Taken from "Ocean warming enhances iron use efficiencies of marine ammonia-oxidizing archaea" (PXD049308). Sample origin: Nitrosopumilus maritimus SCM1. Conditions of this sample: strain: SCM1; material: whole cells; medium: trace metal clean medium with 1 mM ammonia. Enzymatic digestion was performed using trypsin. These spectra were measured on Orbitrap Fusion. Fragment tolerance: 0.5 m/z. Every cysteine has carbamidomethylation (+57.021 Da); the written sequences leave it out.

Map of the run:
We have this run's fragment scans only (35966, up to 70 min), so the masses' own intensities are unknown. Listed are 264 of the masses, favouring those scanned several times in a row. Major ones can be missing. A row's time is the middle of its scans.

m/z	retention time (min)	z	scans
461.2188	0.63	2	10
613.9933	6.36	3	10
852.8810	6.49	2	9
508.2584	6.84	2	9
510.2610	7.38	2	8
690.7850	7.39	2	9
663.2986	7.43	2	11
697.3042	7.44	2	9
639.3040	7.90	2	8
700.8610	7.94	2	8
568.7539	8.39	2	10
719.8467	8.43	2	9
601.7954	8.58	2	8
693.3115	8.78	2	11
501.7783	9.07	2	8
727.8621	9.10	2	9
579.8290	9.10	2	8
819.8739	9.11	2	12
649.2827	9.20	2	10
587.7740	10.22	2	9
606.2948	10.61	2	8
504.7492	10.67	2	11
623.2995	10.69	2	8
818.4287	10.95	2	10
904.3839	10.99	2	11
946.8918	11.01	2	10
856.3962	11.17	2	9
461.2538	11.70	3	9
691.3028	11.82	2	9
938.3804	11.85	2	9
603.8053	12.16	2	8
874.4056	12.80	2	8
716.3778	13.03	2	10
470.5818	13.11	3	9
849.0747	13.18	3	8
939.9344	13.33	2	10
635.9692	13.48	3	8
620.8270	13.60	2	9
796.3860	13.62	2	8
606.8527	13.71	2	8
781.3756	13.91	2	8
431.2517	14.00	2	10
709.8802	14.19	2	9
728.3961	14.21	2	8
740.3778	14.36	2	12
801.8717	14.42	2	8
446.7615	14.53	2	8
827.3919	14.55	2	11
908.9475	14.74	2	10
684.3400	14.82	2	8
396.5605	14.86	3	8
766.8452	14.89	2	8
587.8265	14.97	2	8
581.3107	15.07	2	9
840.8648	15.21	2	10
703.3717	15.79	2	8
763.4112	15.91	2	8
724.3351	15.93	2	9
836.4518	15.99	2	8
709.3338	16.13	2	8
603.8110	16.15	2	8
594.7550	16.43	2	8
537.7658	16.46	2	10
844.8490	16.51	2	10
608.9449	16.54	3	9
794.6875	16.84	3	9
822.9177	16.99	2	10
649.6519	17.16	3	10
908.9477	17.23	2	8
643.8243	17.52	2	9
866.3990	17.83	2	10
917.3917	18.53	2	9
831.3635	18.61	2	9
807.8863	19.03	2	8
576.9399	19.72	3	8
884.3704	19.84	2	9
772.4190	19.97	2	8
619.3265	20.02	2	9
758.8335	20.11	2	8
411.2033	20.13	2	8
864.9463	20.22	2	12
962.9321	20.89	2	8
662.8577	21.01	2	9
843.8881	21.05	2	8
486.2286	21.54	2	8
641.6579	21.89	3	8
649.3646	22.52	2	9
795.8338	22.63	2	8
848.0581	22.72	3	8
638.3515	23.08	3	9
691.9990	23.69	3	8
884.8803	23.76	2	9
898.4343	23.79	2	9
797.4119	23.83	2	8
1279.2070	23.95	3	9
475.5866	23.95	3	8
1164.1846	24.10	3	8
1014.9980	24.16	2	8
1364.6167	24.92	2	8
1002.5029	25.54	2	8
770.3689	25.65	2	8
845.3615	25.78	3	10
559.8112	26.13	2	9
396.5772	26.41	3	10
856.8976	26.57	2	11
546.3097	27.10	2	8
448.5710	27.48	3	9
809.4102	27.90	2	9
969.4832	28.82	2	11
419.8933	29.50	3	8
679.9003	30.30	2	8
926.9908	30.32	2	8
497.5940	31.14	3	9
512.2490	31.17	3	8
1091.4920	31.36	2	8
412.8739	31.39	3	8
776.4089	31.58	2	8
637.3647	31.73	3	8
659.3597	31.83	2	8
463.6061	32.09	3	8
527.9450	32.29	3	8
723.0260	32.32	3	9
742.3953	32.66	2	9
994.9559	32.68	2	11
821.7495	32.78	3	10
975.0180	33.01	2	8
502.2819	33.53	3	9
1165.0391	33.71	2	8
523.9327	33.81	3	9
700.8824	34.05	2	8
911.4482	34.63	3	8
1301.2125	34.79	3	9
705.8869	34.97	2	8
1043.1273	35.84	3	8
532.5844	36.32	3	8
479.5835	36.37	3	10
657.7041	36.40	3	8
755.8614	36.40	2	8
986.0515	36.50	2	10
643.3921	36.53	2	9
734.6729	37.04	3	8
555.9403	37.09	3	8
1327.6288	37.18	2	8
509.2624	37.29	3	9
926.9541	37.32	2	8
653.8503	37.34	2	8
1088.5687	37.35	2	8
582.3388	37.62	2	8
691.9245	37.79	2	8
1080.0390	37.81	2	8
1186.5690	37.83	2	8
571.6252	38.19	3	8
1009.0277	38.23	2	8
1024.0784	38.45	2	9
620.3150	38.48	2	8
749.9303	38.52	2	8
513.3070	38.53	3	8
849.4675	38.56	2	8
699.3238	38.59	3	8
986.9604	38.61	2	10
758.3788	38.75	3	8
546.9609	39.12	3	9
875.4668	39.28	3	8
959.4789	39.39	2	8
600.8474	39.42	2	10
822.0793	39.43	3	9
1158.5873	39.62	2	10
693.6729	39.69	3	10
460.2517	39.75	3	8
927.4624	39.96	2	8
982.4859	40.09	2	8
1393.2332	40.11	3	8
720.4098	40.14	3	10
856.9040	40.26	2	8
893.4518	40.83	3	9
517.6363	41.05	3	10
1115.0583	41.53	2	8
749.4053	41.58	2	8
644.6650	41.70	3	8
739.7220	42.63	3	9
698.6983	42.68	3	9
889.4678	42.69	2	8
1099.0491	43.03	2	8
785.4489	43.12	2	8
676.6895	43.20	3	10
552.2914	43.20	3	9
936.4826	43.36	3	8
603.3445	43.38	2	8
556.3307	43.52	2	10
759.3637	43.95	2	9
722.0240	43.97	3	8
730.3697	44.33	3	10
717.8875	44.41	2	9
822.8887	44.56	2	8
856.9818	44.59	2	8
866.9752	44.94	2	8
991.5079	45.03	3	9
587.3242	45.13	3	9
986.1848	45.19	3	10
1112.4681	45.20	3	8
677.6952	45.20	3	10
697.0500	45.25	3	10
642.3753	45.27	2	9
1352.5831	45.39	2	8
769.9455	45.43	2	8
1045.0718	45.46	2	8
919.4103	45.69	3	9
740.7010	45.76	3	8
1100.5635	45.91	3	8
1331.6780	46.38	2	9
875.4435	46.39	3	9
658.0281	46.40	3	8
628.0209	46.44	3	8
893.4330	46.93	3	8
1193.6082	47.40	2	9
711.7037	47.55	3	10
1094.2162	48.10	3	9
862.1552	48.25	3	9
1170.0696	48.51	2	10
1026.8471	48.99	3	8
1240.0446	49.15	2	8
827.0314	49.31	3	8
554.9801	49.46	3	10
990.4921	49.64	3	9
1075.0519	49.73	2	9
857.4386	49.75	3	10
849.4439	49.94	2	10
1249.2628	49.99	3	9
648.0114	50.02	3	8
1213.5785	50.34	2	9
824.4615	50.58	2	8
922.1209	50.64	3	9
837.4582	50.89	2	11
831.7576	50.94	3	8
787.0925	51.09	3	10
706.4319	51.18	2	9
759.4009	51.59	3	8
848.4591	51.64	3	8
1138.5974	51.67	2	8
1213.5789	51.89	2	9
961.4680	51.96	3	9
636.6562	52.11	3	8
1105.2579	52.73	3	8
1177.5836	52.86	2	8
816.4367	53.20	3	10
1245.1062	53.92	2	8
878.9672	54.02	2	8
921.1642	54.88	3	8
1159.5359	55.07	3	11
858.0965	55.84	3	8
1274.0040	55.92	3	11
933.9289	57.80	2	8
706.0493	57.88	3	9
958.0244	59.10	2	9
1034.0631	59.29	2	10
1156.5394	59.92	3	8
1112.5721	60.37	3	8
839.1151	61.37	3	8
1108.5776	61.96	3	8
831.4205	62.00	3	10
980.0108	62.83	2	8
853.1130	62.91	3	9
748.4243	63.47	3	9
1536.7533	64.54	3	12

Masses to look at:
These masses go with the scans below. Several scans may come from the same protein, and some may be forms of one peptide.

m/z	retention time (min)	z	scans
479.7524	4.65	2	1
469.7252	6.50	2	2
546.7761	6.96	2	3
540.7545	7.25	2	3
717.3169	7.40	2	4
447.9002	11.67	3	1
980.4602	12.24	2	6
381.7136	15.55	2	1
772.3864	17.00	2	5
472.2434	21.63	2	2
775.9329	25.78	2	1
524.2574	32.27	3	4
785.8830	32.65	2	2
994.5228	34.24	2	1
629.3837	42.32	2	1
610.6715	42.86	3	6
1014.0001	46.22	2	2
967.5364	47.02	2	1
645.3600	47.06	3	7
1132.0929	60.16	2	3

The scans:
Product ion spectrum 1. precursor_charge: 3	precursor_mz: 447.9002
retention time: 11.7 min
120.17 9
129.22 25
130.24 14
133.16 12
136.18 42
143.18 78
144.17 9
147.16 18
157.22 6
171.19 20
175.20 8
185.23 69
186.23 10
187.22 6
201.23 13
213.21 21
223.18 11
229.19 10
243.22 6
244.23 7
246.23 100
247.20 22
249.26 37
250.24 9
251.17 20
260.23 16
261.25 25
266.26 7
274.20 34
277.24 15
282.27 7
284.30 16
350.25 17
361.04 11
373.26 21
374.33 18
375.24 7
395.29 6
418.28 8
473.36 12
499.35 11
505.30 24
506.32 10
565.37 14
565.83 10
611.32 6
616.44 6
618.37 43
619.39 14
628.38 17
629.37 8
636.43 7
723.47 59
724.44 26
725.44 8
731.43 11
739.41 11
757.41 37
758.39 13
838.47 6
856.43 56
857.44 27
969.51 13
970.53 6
ID: LVCIVEESQHK - 99%
Source protein: PUA domain containing protein (Nmar_0695, A9A4A2)
Marked peaks:
147.16,y1
185.23,a2
213.21,b2
266.26,y2-H2O
284.30,y2
373.26,b3
395.29,y3-NH3
499.35,y4
565.37,y9^2
611.32,y5-NH3
628.38,y5
629.37,y5+i
739.41,y6-H2O
757.41,y6
758.39,y6+i
838.47,y7-H2O
856.43,y7
857.44,y7+i
969.51,y8
970.53,y8+i

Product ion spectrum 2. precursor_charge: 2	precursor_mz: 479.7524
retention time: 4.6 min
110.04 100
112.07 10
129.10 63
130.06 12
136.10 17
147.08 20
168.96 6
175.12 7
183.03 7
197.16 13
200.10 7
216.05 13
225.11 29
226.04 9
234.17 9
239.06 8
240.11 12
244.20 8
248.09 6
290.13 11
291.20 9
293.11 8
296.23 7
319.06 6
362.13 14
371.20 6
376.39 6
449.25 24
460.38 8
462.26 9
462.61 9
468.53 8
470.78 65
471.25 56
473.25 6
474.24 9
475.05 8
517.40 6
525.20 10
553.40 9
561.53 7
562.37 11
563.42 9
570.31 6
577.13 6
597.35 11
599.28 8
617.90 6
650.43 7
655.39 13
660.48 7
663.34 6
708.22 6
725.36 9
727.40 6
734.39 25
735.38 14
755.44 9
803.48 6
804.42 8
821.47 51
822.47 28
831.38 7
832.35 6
ID: HSATLSAGSK - 99%
Source protein: Tryptophan synthase beta chain (trpB, A9A2A0)
Marked peaks:
129.10,y1-H2O
147.08,y1
197.16,a2
225.11,b2
234.17,y2
291.20,y3
296.23,b3
362.13,y4
449.25,y5
470.78,precursor-H2O^2
562.37,y6
597.35,b6
650.43,b7-H2O
663.34,y7
725.36,b8
734.39,y8
735.38,y8+i
803.48,y9-H2O
804.42,y9-NH3
821.47,y9
822.47,y9+i

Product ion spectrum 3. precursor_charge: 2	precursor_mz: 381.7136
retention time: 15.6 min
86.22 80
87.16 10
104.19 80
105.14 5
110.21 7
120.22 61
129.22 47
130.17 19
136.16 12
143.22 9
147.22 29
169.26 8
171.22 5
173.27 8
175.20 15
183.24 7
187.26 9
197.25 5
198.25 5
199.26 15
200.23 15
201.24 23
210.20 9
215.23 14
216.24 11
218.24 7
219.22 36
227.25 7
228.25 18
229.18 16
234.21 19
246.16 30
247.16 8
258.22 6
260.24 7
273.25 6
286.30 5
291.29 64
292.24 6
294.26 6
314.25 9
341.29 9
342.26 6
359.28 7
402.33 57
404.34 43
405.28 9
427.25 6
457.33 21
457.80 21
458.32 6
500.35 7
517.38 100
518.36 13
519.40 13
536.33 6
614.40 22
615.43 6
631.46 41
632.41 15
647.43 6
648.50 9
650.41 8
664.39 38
ID: MNLLGSK - 99%
Source protein: Tryptophan synthase beta chain (trpB, A9A2A0)
Marked peaks:
86.22,L/I immonium
129.22,y1-H2O
147.22,y1
218.24,a2
234.21,y2
246.16,b2
273.25,y3-H2O
291.29,y3
341.29,b3-H2O
359.28,b3
404.34,y4
405.28,y4+i
500.35,y5-NH3
517.38,y5
518.36,y5+i
614.40,y6-NH3
615.43,y6-NH3+i
631.46,y6
632.41,y6+i

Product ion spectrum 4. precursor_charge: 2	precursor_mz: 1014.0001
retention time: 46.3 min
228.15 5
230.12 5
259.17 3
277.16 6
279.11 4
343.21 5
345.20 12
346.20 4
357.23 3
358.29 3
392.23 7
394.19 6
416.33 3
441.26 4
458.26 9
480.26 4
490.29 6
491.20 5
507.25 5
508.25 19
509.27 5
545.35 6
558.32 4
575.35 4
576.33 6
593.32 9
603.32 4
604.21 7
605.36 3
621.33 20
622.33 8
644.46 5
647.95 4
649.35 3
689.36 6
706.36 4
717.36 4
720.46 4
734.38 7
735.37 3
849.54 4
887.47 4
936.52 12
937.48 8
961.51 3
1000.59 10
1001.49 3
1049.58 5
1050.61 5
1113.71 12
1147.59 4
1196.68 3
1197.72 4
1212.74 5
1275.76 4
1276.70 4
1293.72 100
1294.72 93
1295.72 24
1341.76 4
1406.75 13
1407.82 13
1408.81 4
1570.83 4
ID: INDDYLPFLSETETLEK - 99%
Source protein: PUA domain containing protein (Nmar_0695, A9A4A2)
Marked peaks:
228.15,b2
259.17,y2-NH3
343.21,b3
441.26,b4-NH3
458.26,b4
490.29,y4
593.32,a5
603.32,b5-H2O
604.21,b5-NH3
605.36,b5-NH3+i
621.33,b5
622.33,b5+i
706.36,a6
717.36,b6-NH3
720.46,y6
734.38,b6
735.37,b6+i
849.54,y7
936.52,y8
937.48,y8+i
961.51,b8-NH3
1049.58,y9
1196.68,y10
1275.76,y11-H2O
1293.72,y11
1294.72,y11+i
1406.75,y12
1407.82,y12+i

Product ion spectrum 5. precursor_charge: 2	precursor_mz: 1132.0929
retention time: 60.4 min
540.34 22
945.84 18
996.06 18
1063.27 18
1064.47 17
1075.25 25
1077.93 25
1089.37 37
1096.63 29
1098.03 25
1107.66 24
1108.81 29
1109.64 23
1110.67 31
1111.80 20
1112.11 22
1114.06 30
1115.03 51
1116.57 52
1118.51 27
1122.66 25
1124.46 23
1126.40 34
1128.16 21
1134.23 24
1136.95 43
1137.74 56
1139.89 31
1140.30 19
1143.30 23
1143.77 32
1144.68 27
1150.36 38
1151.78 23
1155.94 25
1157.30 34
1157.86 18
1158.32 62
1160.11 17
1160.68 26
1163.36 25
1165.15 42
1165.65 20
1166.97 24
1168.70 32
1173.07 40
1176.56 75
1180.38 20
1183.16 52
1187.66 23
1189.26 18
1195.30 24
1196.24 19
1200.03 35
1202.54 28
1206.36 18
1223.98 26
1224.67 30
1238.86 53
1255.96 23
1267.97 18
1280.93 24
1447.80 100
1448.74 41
ID: YIPETLVPAIEELEENYLK - 60%
Source protein: Tryptophan synthase beta chain (trpB, A9A2A0), if the peptide is right
Marked peaks:
1447.80,y12
1448.74,y12+i

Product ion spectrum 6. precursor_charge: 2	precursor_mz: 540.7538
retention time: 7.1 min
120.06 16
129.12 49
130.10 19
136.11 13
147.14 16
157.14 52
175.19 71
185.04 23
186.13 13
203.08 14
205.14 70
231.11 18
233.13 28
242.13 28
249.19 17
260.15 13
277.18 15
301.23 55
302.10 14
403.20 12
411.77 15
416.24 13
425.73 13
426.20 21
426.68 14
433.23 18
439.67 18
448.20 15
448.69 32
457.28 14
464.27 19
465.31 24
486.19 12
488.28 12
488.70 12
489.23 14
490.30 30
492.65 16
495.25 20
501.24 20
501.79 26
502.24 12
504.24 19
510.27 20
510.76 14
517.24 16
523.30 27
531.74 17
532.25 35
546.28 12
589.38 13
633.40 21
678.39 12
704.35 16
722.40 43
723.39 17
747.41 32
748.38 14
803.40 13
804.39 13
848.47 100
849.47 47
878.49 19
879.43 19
ID: TMTNSIEER - 99%
Source protein: Copper resistance protein D domain-containing protein (Nmar_1734, A9A2V3)
Marked peaks:
157.14,y1-H2O
175.19,y1
205.14,a2
233.13,b2
433.23,y3
448.20,b4
490.30,y8^2
517.24,b5-H2O
531.74,precursor-H2O^2
546.28,y4
633.40,y5
747.41,y6
748.38,y6+i
848.47,y7
849.47,y7+i

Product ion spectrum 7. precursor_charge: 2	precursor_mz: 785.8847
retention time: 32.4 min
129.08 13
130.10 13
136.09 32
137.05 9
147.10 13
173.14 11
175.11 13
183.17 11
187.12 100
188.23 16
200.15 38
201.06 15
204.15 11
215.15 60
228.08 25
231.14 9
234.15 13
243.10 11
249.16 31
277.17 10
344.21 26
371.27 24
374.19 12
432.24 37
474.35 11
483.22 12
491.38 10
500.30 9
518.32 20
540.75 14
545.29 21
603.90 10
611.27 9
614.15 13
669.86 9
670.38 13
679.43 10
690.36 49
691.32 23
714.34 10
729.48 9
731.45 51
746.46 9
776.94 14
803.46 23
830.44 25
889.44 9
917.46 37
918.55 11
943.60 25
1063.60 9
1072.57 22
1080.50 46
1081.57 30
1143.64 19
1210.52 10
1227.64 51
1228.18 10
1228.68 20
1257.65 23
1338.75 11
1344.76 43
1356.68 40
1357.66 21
ID: TIEFYNLGDFHSK - 99%
Source protein: Beta-lactamase domain protein (Nmar_1358, A9A2L5)
Marked peaks:
129.08,y1-H2O
136.09,Y immonium
147.10,y1
187.12,a2
215.15,b2
234.15,y2
344.21,b3
371.27,y3
491.38,b4
500.30,y4-H2O
518.32,y4
540.75,y9^2
690.36,y6
691.32,y6+i
776.94,precursor-H2O^2
803.46,y7
917.46,y8
918.55,y8+i
1080.50,y9
1081.57,y9+i
1227.64,y10
1356.68,y11
1357.66,y11+i

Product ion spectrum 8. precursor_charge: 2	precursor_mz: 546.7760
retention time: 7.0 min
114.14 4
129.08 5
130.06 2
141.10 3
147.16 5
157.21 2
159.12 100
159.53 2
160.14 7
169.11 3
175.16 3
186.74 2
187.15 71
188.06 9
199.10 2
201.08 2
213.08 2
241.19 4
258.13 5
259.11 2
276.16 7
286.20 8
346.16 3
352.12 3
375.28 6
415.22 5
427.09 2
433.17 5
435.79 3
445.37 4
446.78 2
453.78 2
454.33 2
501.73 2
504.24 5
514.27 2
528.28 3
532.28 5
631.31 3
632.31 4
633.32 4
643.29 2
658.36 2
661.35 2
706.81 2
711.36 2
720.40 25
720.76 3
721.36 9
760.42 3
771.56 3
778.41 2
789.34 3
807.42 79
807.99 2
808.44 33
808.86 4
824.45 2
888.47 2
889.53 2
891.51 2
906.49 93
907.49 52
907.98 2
ID: SVVSSEEVEK - 99%
Source protein: PUA domain containing protein (Nmar_0695, A9A4A2)
Marked peaks:
129.08,y1-H2O
147.16,y1
159.12,a2
169.11,b2-H2O
187.15,b2
276.16,y2
286.20,b3
375.28,y3
504.24,y4
720.40,y6
807.42,y7
889.53,y8-NH3
906.49,y8
907.49,y8+i

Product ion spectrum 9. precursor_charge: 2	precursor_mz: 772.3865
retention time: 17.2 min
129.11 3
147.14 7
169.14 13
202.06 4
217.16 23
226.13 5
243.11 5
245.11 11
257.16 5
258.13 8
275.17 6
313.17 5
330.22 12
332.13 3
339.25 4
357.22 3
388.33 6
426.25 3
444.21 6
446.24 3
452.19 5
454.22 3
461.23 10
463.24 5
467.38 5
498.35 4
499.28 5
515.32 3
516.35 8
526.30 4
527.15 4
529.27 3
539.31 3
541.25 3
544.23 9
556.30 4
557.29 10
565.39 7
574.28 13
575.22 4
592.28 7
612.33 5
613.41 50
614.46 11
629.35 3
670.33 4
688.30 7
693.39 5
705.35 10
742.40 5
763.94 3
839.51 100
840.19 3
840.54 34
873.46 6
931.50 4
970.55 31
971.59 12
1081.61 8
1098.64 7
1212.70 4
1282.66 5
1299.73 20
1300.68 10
ID: IMSNQMPEPQIQK - 99%
Source protein: Copper resistance protein D domain-containing protein (Nmar_1734, A9A2V3)
Marked peaks:
129.11,y1-H2O
147.14,y1
217.16,a2
245.11,b2
257.16,y2-H2O
258.13,y2-NH3
275.17,y2
332.13,b3
388.33,y3
446.24,b4
498.35,y4-H2O
499.28,y4-NH3
516.35,y4
556.30,b5-H2O
557.29,b5-NH3
574.28,b5
575.22,b5+i
613.41,y5
614.46,y5+i
688.30,b6-NH3
705.35,b6
742.40,y6
839.51,y7
931.50,b8
970.55,y8
971.59,y8+i
1081.61,y9-NH3
1098.64,y9
1212.70,y10
1282.66,y11-NH3
1299.73,y11
1300.68,y11+i

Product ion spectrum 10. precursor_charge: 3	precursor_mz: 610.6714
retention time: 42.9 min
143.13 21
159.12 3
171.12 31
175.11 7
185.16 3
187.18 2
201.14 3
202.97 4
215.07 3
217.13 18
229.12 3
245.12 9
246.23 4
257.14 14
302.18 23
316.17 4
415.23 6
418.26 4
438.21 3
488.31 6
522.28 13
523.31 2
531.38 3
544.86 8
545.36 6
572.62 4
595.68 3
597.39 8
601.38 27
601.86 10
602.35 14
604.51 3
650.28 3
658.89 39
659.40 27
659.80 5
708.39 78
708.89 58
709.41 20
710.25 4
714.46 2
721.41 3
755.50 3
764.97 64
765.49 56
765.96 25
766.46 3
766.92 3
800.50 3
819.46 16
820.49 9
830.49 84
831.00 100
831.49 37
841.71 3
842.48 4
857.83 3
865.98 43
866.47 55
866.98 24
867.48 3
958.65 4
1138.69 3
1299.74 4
ID: VAMLVDLLRPAESPYR - 99%
Source protein: Beta-lactamase domain protein (Nmar_1358, A9A2L5)
Marked peaks:
143.13,a2
171.12,b2
175.11,y1
302.18,b3
415.23,b4
418.26,y3-NH3
488.31,y8^2
522.28,y4
523.31,y4+i
544.86,y9^2
601.38,y10^2 or a6
658.89,y11^2
708.39,y12^2
714.46,a7
764.97,y13^2
819.46,y7
820.49,y7+i
830.49,y14^2
865.98,y15^2

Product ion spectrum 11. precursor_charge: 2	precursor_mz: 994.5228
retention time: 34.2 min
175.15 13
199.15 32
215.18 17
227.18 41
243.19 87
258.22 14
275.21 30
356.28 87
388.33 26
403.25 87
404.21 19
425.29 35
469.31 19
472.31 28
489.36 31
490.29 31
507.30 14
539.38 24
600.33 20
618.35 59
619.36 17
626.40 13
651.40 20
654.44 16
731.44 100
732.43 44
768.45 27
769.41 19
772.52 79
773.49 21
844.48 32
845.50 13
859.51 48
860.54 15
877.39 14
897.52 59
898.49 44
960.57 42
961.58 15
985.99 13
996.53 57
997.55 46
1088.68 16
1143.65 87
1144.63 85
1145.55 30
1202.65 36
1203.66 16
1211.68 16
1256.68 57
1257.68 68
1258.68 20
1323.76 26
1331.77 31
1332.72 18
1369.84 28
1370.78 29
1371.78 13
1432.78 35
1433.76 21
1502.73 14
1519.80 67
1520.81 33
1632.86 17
ID: IEILSTENQTSPWTLQK - 99%
Source protein: Superoxide dismutase (Nmar_0729, A9A4D6)
Marked peaks:
215.18,a2
243.19,b2
258.22,y2-NH3
275.21,y2
356.28,b3
388.33,y3
469.31,b4
472.31,y4-NH3
489.36,y4
539.38,b5-NH3
768.45,b7-H2O
772.52,y6
773.49,y6+i
859.51,y7
860.54,y7+i
960.57,y8
961.58,y8+i
1088.68,y9
1202.65,y10
1203.66,y10+i
1331.77,y11
1332.72,y11+i
1432.78,y12
1433.76,y12+i
1502.73,y13-NH3
1519.80,y13
1520.81,y13+i
1632.86,y14

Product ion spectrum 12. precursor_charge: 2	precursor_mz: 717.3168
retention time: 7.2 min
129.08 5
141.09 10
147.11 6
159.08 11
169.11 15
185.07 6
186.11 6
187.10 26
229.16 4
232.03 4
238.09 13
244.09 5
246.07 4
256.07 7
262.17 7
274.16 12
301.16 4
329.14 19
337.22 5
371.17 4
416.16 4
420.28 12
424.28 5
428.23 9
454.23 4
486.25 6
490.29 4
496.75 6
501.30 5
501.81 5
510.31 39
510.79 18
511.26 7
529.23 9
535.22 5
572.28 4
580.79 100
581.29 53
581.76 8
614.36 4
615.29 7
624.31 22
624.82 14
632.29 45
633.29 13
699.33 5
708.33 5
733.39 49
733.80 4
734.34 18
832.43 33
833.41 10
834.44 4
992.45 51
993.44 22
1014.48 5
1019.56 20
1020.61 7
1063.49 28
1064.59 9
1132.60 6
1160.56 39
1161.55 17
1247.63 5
ID: DASPACVTPDSADK - 99%
Source protein: Beta-lactamase domain protein (Nmar_1358, A9A2L5)
Marked peaks:
129.08,y1-H2O
147.11,y1
159.08,a2
169.11,b2-H2O
187.10,b2
244.09,y2-H2O
246.07,a3
256.07,b3-H2O
262.17,y2
274.16,b3
371.17,b4
420.28,y4
424.28,b5-H2O
496.75,y9^2
535.22,y5
580.79,y11^2
614.36,y6-H2O
624.31,y12^2
632.29,y6
633.29,y6+i
708.33,precursor-H2O^2
733.39,y7
832.43,y8
833.41,y8+i
992.45,y9
993.44,y9+i
1014.48,b10
1063.49,y10
1064.59,y10+i
1160.56,y11
1161.55,y11+i
1247.63,y12

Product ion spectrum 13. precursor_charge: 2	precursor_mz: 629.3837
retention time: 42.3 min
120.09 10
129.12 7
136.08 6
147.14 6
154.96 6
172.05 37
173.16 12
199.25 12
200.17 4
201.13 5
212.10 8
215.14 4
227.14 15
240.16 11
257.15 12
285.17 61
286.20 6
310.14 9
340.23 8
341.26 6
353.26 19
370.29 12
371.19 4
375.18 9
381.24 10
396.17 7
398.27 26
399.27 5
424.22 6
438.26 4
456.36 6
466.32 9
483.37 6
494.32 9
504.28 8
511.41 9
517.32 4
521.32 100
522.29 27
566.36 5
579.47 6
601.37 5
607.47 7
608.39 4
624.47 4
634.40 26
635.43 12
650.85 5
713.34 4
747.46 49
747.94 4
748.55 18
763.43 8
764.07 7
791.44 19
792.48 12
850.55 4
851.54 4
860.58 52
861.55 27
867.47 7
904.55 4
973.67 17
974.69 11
ID: GNLLILLPNYK - 99%
Source protein: Beta-lactamase domain protein (Nmar_1358, A9A2L5)
Marked peaks:
129.12,y1-H2O
136.08,Y immonium
147.14,y1
172.05,b2
257.15,a3
285.17,b3
310.14,y2
370.29,a4
381.24,b4-NH3
398.27,b4
399.27,b4+i
424.22,y3
483.37,a5
494.32,b5-NH3
504.28,y4-NH3
511.41,b5
521.32,y4
522.29,y4+i
607.47,b6-NH3
624.47,b6
634.40,y5
635.43,y5+i
747.46,y6
860.58,y7
861.55,y7+i
973.67,y8
974.69,y8+i

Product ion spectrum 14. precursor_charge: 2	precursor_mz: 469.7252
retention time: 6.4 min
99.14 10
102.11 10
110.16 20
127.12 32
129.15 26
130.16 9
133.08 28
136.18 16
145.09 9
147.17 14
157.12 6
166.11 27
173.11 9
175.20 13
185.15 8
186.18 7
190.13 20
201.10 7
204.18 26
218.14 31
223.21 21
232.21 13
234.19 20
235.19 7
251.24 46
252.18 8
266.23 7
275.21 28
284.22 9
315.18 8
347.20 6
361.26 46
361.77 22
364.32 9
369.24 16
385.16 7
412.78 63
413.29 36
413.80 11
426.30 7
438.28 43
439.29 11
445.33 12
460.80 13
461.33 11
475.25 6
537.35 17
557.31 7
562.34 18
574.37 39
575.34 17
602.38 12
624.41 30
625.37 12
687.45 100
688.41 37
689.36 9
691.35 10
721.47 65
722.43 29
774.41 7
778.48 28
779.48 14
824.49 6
ID: CGPSVYAGK - 99%
Source protein: Beta-lactamase domain protein (Nmar_1358, A9A2L5)
Marked peaks:
129.15,y1-H2O
133.08,a1
136.18,Y immonium
147.17,y1
190.13,a2
201.10,b2-NH3
204.18,y2
218.14,b2
275.21,y3
315.18,b3
361.26,y7^2
385.16,b4-NH3
438.28,y4
439.29,y4+i
460.80,precursor-H2O^2
537.35,y5
624.41,y6
625.37,y6+i
721.47,y7
722.43,y7+i
774.41,b8-H2O
778.48,y8
779.48,y8+i

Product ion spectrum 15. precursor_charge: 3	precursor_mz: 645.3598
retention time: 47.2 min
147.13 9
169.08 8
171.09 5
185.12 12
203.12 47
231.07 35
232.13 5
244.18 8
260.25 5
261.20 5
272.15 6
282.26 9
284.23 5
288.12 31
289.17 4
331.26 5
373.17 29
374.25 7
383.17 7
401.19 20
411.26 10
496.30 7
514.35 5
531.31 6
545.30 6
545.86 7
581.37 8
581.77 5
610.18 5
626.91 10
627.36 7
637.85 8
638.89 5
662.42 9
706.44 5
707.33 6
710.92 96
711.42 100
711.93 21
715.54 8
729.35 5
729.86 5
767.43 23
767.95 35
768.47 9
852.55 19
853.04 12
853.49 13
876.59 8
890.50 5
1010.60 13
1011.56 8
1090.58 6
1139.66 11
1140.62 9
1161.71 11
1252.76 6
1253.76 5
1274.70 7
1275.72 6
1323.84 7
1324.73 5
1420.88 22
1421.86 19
ID: TEGIIPALESAHAIAEAIK - 99%
Source protein: Tryptophan synthase beta chain (trpB, A9A2A0)
Marked peaks:
147.13,y1
203.12,a2
231.07,b2
260.25,y2
288.12,b3
331.26,y3
373.17,a4
383.17,b4-H2O
401.19,b4
496.30,b5-H2O
531.31,y5
626.91,y12^2
662.42,y13^2
710.92,y14^2
715.54,y7
767.43,y15^2
852.55,y8
1010.60,y10
1011.56,b10
1139.66,y11
1140.62,y11+i
1252.76,y12
1253.76,y12+i
1323.84,y13
1324.73,y13+i
1420.88,y14
1421.86,y14+i

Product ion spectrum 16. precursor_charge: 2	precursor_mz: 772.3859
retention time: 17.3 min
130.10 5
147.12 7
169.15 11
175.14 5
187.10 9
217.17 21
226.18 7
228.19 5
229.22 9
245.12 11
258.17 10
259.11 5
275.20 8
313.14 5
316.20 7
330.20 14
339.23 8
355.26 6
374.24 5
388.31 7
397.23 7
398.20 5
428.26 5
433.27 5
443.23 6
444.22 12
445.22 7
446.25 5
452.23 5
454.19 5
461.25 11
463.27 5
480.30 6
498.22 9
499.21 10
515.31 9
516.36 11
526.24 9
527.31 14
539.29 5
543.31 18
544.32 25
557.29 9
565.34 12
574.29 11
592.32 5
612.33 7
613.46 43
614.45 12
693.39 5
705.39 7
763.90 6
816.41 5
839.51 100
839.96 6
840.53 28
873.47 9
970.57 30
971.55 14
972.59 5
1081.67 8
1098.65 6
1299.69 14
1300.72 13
Same precursor as scan 9 and at about the same time. The peaks in common include that scan's y2, y3, y4, y5, y7, y8, y9 and y11.
ID: IMSNQMPEPQIQK - 99%
Source protein: Copper resistance protein D domain-containing protein (Nmar_1734, A9A2V3)
Marked peaks:
130.10,y1-NH3
147.12,y1
217.17,a2
228.19,b2-NH3
245.12,b2
258.17,y2-NH3
275.20,y2
388.31,y3
428.26,b4-H2O
446.25,b4
516.36,y4
557.29,b5-NH3
574.29,b5
613.46,y5
614.45,y5+i
705.39,b6
839.51,y7
970.57,y8
971.55,y8+i
1081.67,y9-NH3
1098.65,y9
1299.69,y11
1300.72,y11+i

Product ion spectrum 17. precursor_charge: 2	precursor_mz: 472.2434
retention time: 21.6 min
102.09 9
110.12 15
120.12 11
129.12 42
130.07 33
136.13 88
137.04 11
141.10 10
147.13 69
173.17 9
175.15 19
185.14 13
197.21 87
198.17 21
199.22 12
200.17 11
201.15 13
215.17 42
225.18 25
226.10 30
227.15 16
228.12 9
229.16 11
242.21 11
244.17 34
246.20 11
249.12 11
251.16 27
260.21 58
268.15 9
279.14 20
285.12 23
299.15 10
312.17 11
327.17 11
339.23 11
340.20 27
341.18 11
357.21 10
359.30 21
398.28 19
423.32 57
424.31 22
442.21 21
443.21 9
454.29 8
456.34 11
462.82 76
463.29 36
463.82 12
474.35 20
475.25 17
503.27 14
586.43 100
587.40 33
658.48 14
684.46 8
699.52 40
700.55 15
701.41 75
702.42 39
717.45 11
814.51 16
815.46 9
ID: ELDYYLK - 99%
Source protein: Tryptophan synthase beta chain (trpB, A9A2A0)
Marked peaks:
102.09,a1
129.12,y1-H2O
136.13,Y immonium
147.13,y1
215.17,a2
225.18,b2-H2O
242.21,y2-H2O
260.21,y2
340.20,b3-H2O
423.32,y3
424.31,y3+i
462.82,precursor-H2O^2
503.27,b4-H2O
586.43,y4
587.40,y4+i
701.41,y5
702.42,y5+i
814.51,y6
815.46,y6+i

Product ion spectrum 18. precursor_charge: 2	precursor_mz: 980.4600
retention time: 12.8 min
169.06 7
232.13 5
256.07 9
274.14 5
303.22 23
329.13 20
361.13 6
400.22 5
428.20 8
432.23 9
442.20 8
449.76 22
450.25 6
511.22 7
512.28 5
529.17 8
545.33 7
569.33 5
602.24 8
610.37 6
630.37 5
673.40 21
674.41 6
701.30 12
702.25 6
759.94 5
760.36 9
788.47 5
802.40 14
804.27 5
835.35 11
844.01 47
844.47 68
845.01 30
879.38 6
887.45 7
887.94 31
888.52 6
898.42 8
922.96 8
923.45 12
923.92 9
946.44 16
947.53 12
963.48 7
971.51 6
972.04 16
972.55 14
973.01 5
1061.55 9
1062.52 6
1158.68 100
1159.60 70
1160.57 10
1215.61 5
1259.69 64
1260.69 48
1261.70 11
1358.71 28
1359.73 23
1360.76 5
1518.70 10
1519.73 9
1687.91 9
Against scan 12, this peptide measures about 526.29 Da heavier. The peaks in common include that scan's b3. Moved by the same mass: scan 12's y1 to 673.40 (y5 here), y2 to 788.47 (y6 here), y4 to 946.44 (y8 here), y5 to 1061.55 (y9 here), y6 to 1158.68 (y10 here).
ID: DASPACVTPDSADKLEQR - 99%
Source protein: Beta-lactamase domain protein (Nmar_1358, A9A2L5)
Marked peaks:
169.06,b2-H2O
256.07,b3-H2O
274.14,b3
303.22,y2
432.23,y3
442.20,b5
545.33,y4
602.24,b6
630.37,y11^2
673.40,y5
674.41,y5+i
701.30,b7
702.25,b7+i
760.36,y13^2
788.47,y6
802.40,b8
844.01,y15^2
887.45,y16^2
922.96,y17^2
946.44,y8
947.53,y8+i
971.51,precursor-H2O^2
1061.55,y9
1062.52,y9+i
1158.68,y10
1159.60,y10+i
1259.69,y11
1260.69,y11+i
1358.71,y12
1359.73,y12+i
1518.70,y13
1519.73,y13+i

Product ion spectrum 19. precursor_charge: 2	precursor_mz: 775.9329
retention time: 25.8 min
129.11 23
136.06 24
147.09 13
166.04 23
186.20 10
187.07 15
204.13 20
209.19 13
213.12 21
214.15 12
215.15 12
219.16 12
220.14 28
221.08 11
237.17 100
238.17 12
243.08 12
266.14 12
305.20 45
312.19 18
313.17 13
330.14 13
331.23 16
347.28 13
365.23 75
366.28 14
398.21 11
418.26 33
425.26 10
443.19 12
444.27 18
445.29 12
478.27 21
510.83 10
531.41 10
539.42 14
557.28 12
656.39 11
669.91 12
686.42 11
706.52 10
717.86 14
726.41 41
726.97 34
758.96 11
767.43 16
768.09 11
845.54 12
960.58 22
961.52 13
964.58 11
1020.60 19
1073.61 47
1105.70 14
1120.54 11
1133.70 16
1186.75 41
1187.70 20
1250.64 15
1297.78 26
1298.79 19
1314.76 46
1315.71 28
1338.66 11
ID: VHQILDDAQIITGK - 99%
Source protein: PUA domain containing protein (Nmar_0695, A9A4A2)
Marked peaks:
129.11,y1-H2O
147.09,y1
186.20,y2-H2O
204.13,y2
209.19,a2
219.16,b2-H2O
237.17,b2
305.20,y3
347.28,b3-H2O
365.23,b3
366.28,b3+i
418.26,y4
478.27,b4
510.83,b9^2
531.41,y5
706.52,b6
726.41,y13^2
845.54,y8
960.58,y9
961.52,y9+i
1020.60,b9
1073.61,y10
1133.70,b10
1186.75,y11
1187.70,y11+i
1297.78,y12-NH3
1298.79,y12-NH3+i
1314.76,y12
1315.71,y12+i

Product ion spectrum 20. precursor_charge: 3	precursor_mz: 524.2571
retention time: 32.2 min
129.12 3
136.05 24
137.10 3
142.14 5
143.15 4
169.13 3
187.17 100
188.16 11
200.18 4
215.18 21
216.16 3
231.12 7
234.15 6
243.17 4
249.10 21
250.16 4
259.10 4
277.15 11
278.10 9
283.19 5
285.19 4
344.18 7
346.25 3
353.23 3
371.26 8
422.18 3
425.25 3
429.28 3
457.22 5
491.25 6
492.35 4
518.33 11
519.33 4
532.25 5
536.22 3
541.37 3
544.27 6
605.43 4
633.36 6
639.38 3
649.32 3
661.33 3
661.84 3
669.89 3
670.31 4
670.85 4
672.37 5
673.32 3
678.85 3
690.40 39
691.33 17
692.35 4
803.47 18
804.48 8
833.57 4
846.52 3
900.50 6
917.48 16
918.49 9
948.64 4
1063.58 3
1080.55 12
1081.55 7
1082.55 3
Same neutral mass as scan 7, at another charge and at about the same time. Shared peaks include that scan's b4, y2, y3, y4, y6, y7, y8 and y9.
ID: TIEFYNLGDFHSK - 99%
Source protein: Beta-lactamase domain protein (Nmar_1358, A9A2L5)
Marked peaks:
129.12,y1-H2O
136.05,Y immonium
187.17,a2
215.18,b2
234.15,y2
344.18,b3
353.23,y3-H2O
371.26,y3
491.25,b4
518.33,y4
519.33,y4+i
633.36,y5
672.37,y6-H2O
678.85,y11^2
690.40,y6
691.33,y6+i
803.47,y7
804.48,y7+i
900.50,y8-NH3
917.48,y8
918.49,y8+i
1080.55,y9
1081.55,y9+i

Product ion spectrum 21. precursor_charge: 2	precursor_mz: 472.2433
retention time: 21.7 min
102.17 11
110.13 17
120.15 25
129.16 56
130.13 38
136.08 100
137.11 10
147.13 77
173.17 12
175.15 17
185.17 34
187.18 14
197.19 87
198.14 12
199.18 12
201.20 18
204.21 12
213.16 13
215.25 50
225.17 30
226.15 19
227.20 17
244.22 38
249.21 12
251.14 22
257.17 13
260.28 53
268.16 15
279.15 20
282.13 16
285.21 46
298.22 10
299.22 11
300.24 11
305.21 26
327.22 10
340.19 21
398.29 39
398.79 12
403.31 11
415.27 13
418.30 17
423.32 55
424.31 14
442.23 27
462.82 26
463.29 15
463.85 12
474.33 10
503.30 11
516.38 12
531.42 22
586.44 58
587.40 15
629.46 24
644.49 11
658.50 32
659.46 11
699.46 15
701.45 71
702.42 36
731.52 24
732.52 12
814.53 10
The same precursor as scan 17 and at about the same time. Recurring here: that scan's y1, y2, y3, y4, y5 and y6.
ID: ELDYYLK - 99%
Source protein: Tryptophan synthase beta chain (trpB, A9A2A0)
Marked peaks:
102.17,a1
129.16,y1-H2O
136.08,Y immonium
147.13,y1
215.25,a2
225.17,b2-H2O
260.28,y2
340.19,b3-H2O
423.32,y3
424.31,y3+i
463.29,precursor-H2O^2
503.30,b4-H2O
586.44,y4
587.40,y4+i
701.45,y5
702.42,y5+i
814.53,y6

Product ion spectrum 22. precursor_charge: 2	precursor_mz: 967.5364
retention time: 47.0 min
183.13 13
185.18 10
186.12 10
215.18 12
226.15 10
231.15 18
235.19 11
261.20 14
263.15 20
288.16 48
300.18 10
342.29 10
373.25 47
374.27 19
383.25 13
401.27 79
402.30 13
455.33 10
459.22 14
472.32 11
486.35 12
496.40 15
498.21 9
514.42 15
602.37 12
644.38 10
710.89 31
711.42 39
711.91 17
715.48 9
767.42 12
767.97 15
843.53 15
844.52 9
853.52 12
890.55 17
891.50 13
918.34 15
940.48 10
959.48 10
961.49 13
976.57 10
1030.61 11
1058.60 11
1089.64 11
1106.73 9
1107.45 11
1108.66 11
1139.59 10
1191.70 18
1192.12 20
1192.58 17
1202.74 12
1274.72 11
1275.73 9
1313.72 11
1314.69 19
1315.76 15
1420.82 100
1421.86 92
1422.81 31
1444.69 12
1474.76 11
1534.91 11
The same neutral mass as scan 15, at another charge and at about the same time. The peaks in common include scan 15's b2, b3, b4, y7, y11, y14 and y14^2.
ID: TEGIIPALESAHAIAEAIK - 90%
Source protein: Tryptophan synthase beta chain (trpB, A9A2A0)
Marked peaks:
231.15,b2
288.16,b3
373.25,a4
383.25,b4-H2O
401.27,b4
402.30,b4+i
486.35,a5
496.40,b5-H2O
514.42,b5
644.38,y6
710.89,y14^2
715.48,y7
767.42,a8 or y15^2
1139.59,y11
1191.70,a12
1420.82,y14
1421.86,y14+i
1474.76,b15

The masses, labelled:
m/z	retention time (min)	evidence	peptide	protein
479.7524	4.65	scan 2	HSATLSAGSK	trpB
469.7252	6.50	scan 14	CGPSVYAGK	Beta-lactamase domain protein (A9A2L5)
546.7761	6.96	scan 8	SVVSSEEVEK	PUA domain containing protein (A9A4A2)
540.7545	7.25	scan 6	TMTNSIEER	Copper resistance protein D domain-containing protein (A9A2V3)
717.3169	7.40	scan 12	DASPACVTPDSADK	Beta-lactamase domain protein (A9A2L5)
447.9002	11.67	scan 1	LVCIVEESQHK	PUA domain containing protein (A9A4A2)
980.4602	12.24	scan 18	DASPACVTPDSADKLEQR	Beta-lactamase domain protein (A9A2L5)
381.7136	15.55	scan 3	MNLLGSK	trpB
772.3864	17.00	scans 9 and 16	IMSNQMPEPQIQK	Copper resistance protein D domain-containing protein (A9A2V3)
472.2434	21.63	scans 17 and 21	ELDYYLK	trpB
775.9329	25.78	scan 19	VHQILDDAQIITGK	PUA domain containing protein (A9A4A2)
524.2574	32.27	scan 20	TIEFYNLGDFHSK	Beta-lactamase domain protein (A9A2L5)
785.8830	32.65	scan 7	TIEFYNLGDFHSK	Beta-lactamase domain protein (A9A2L5)
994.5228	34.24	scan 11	IEILSTENQTSPWTLQK	Superoxide dismutase (A9A4D6)
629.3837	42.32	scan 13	GNLLILLPNYK	Beta-lactamase domain protein (A9A2L5)
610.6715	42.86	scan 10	VAMLVDLLRPAESPYR	Beta-lactamase domain protein (A9A2L5)
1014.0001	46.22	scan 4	INDDYLPFLSETETLEK	PUA domain containing protein (A9A4A2)
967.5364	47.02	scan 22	TEGIIPALESAHAIAEAIK	trpB
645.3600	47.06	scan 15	TEGIIPALESAHAIAEAIK	trpB
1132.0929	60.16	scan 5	YIPETLVPAIEELEENYLK (uncertain)	trpB, if the peptide is right

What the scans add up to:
- Scans 1, 4, 8 and 19: 4 peptides of PUA domain containing protein (Nmar_0695, A9A4A2). These scans cover residues 34-47, 54-70, 106-116 and 123-132 of its 158 residues.
- Scans 2, 3, 15, 17, 21 and 22: 4 peptides of Tryptophan synthase beta chain (trpB, A9A2A0). These scans cover residues 44-50, 150-156, 266-275 and 341-359 of its 395 residues. Scan 5 may belong here too.
- Scans 6, 9 and 16: 2 peptides of Copper resistance protein D domain-containing protein (Nmar_1734, A9A2V3). These scans cover residues 37-45 and 123-135 of its 165 residues.
- Scans 7, 10, 12, 13, 14, 18 and 20: 6 peptides of Beta-lactamase domain protein (Nmar_1358, A9A2L5). These scans cover residues 81-89, 130-147 and 339-378 of its 479 residues.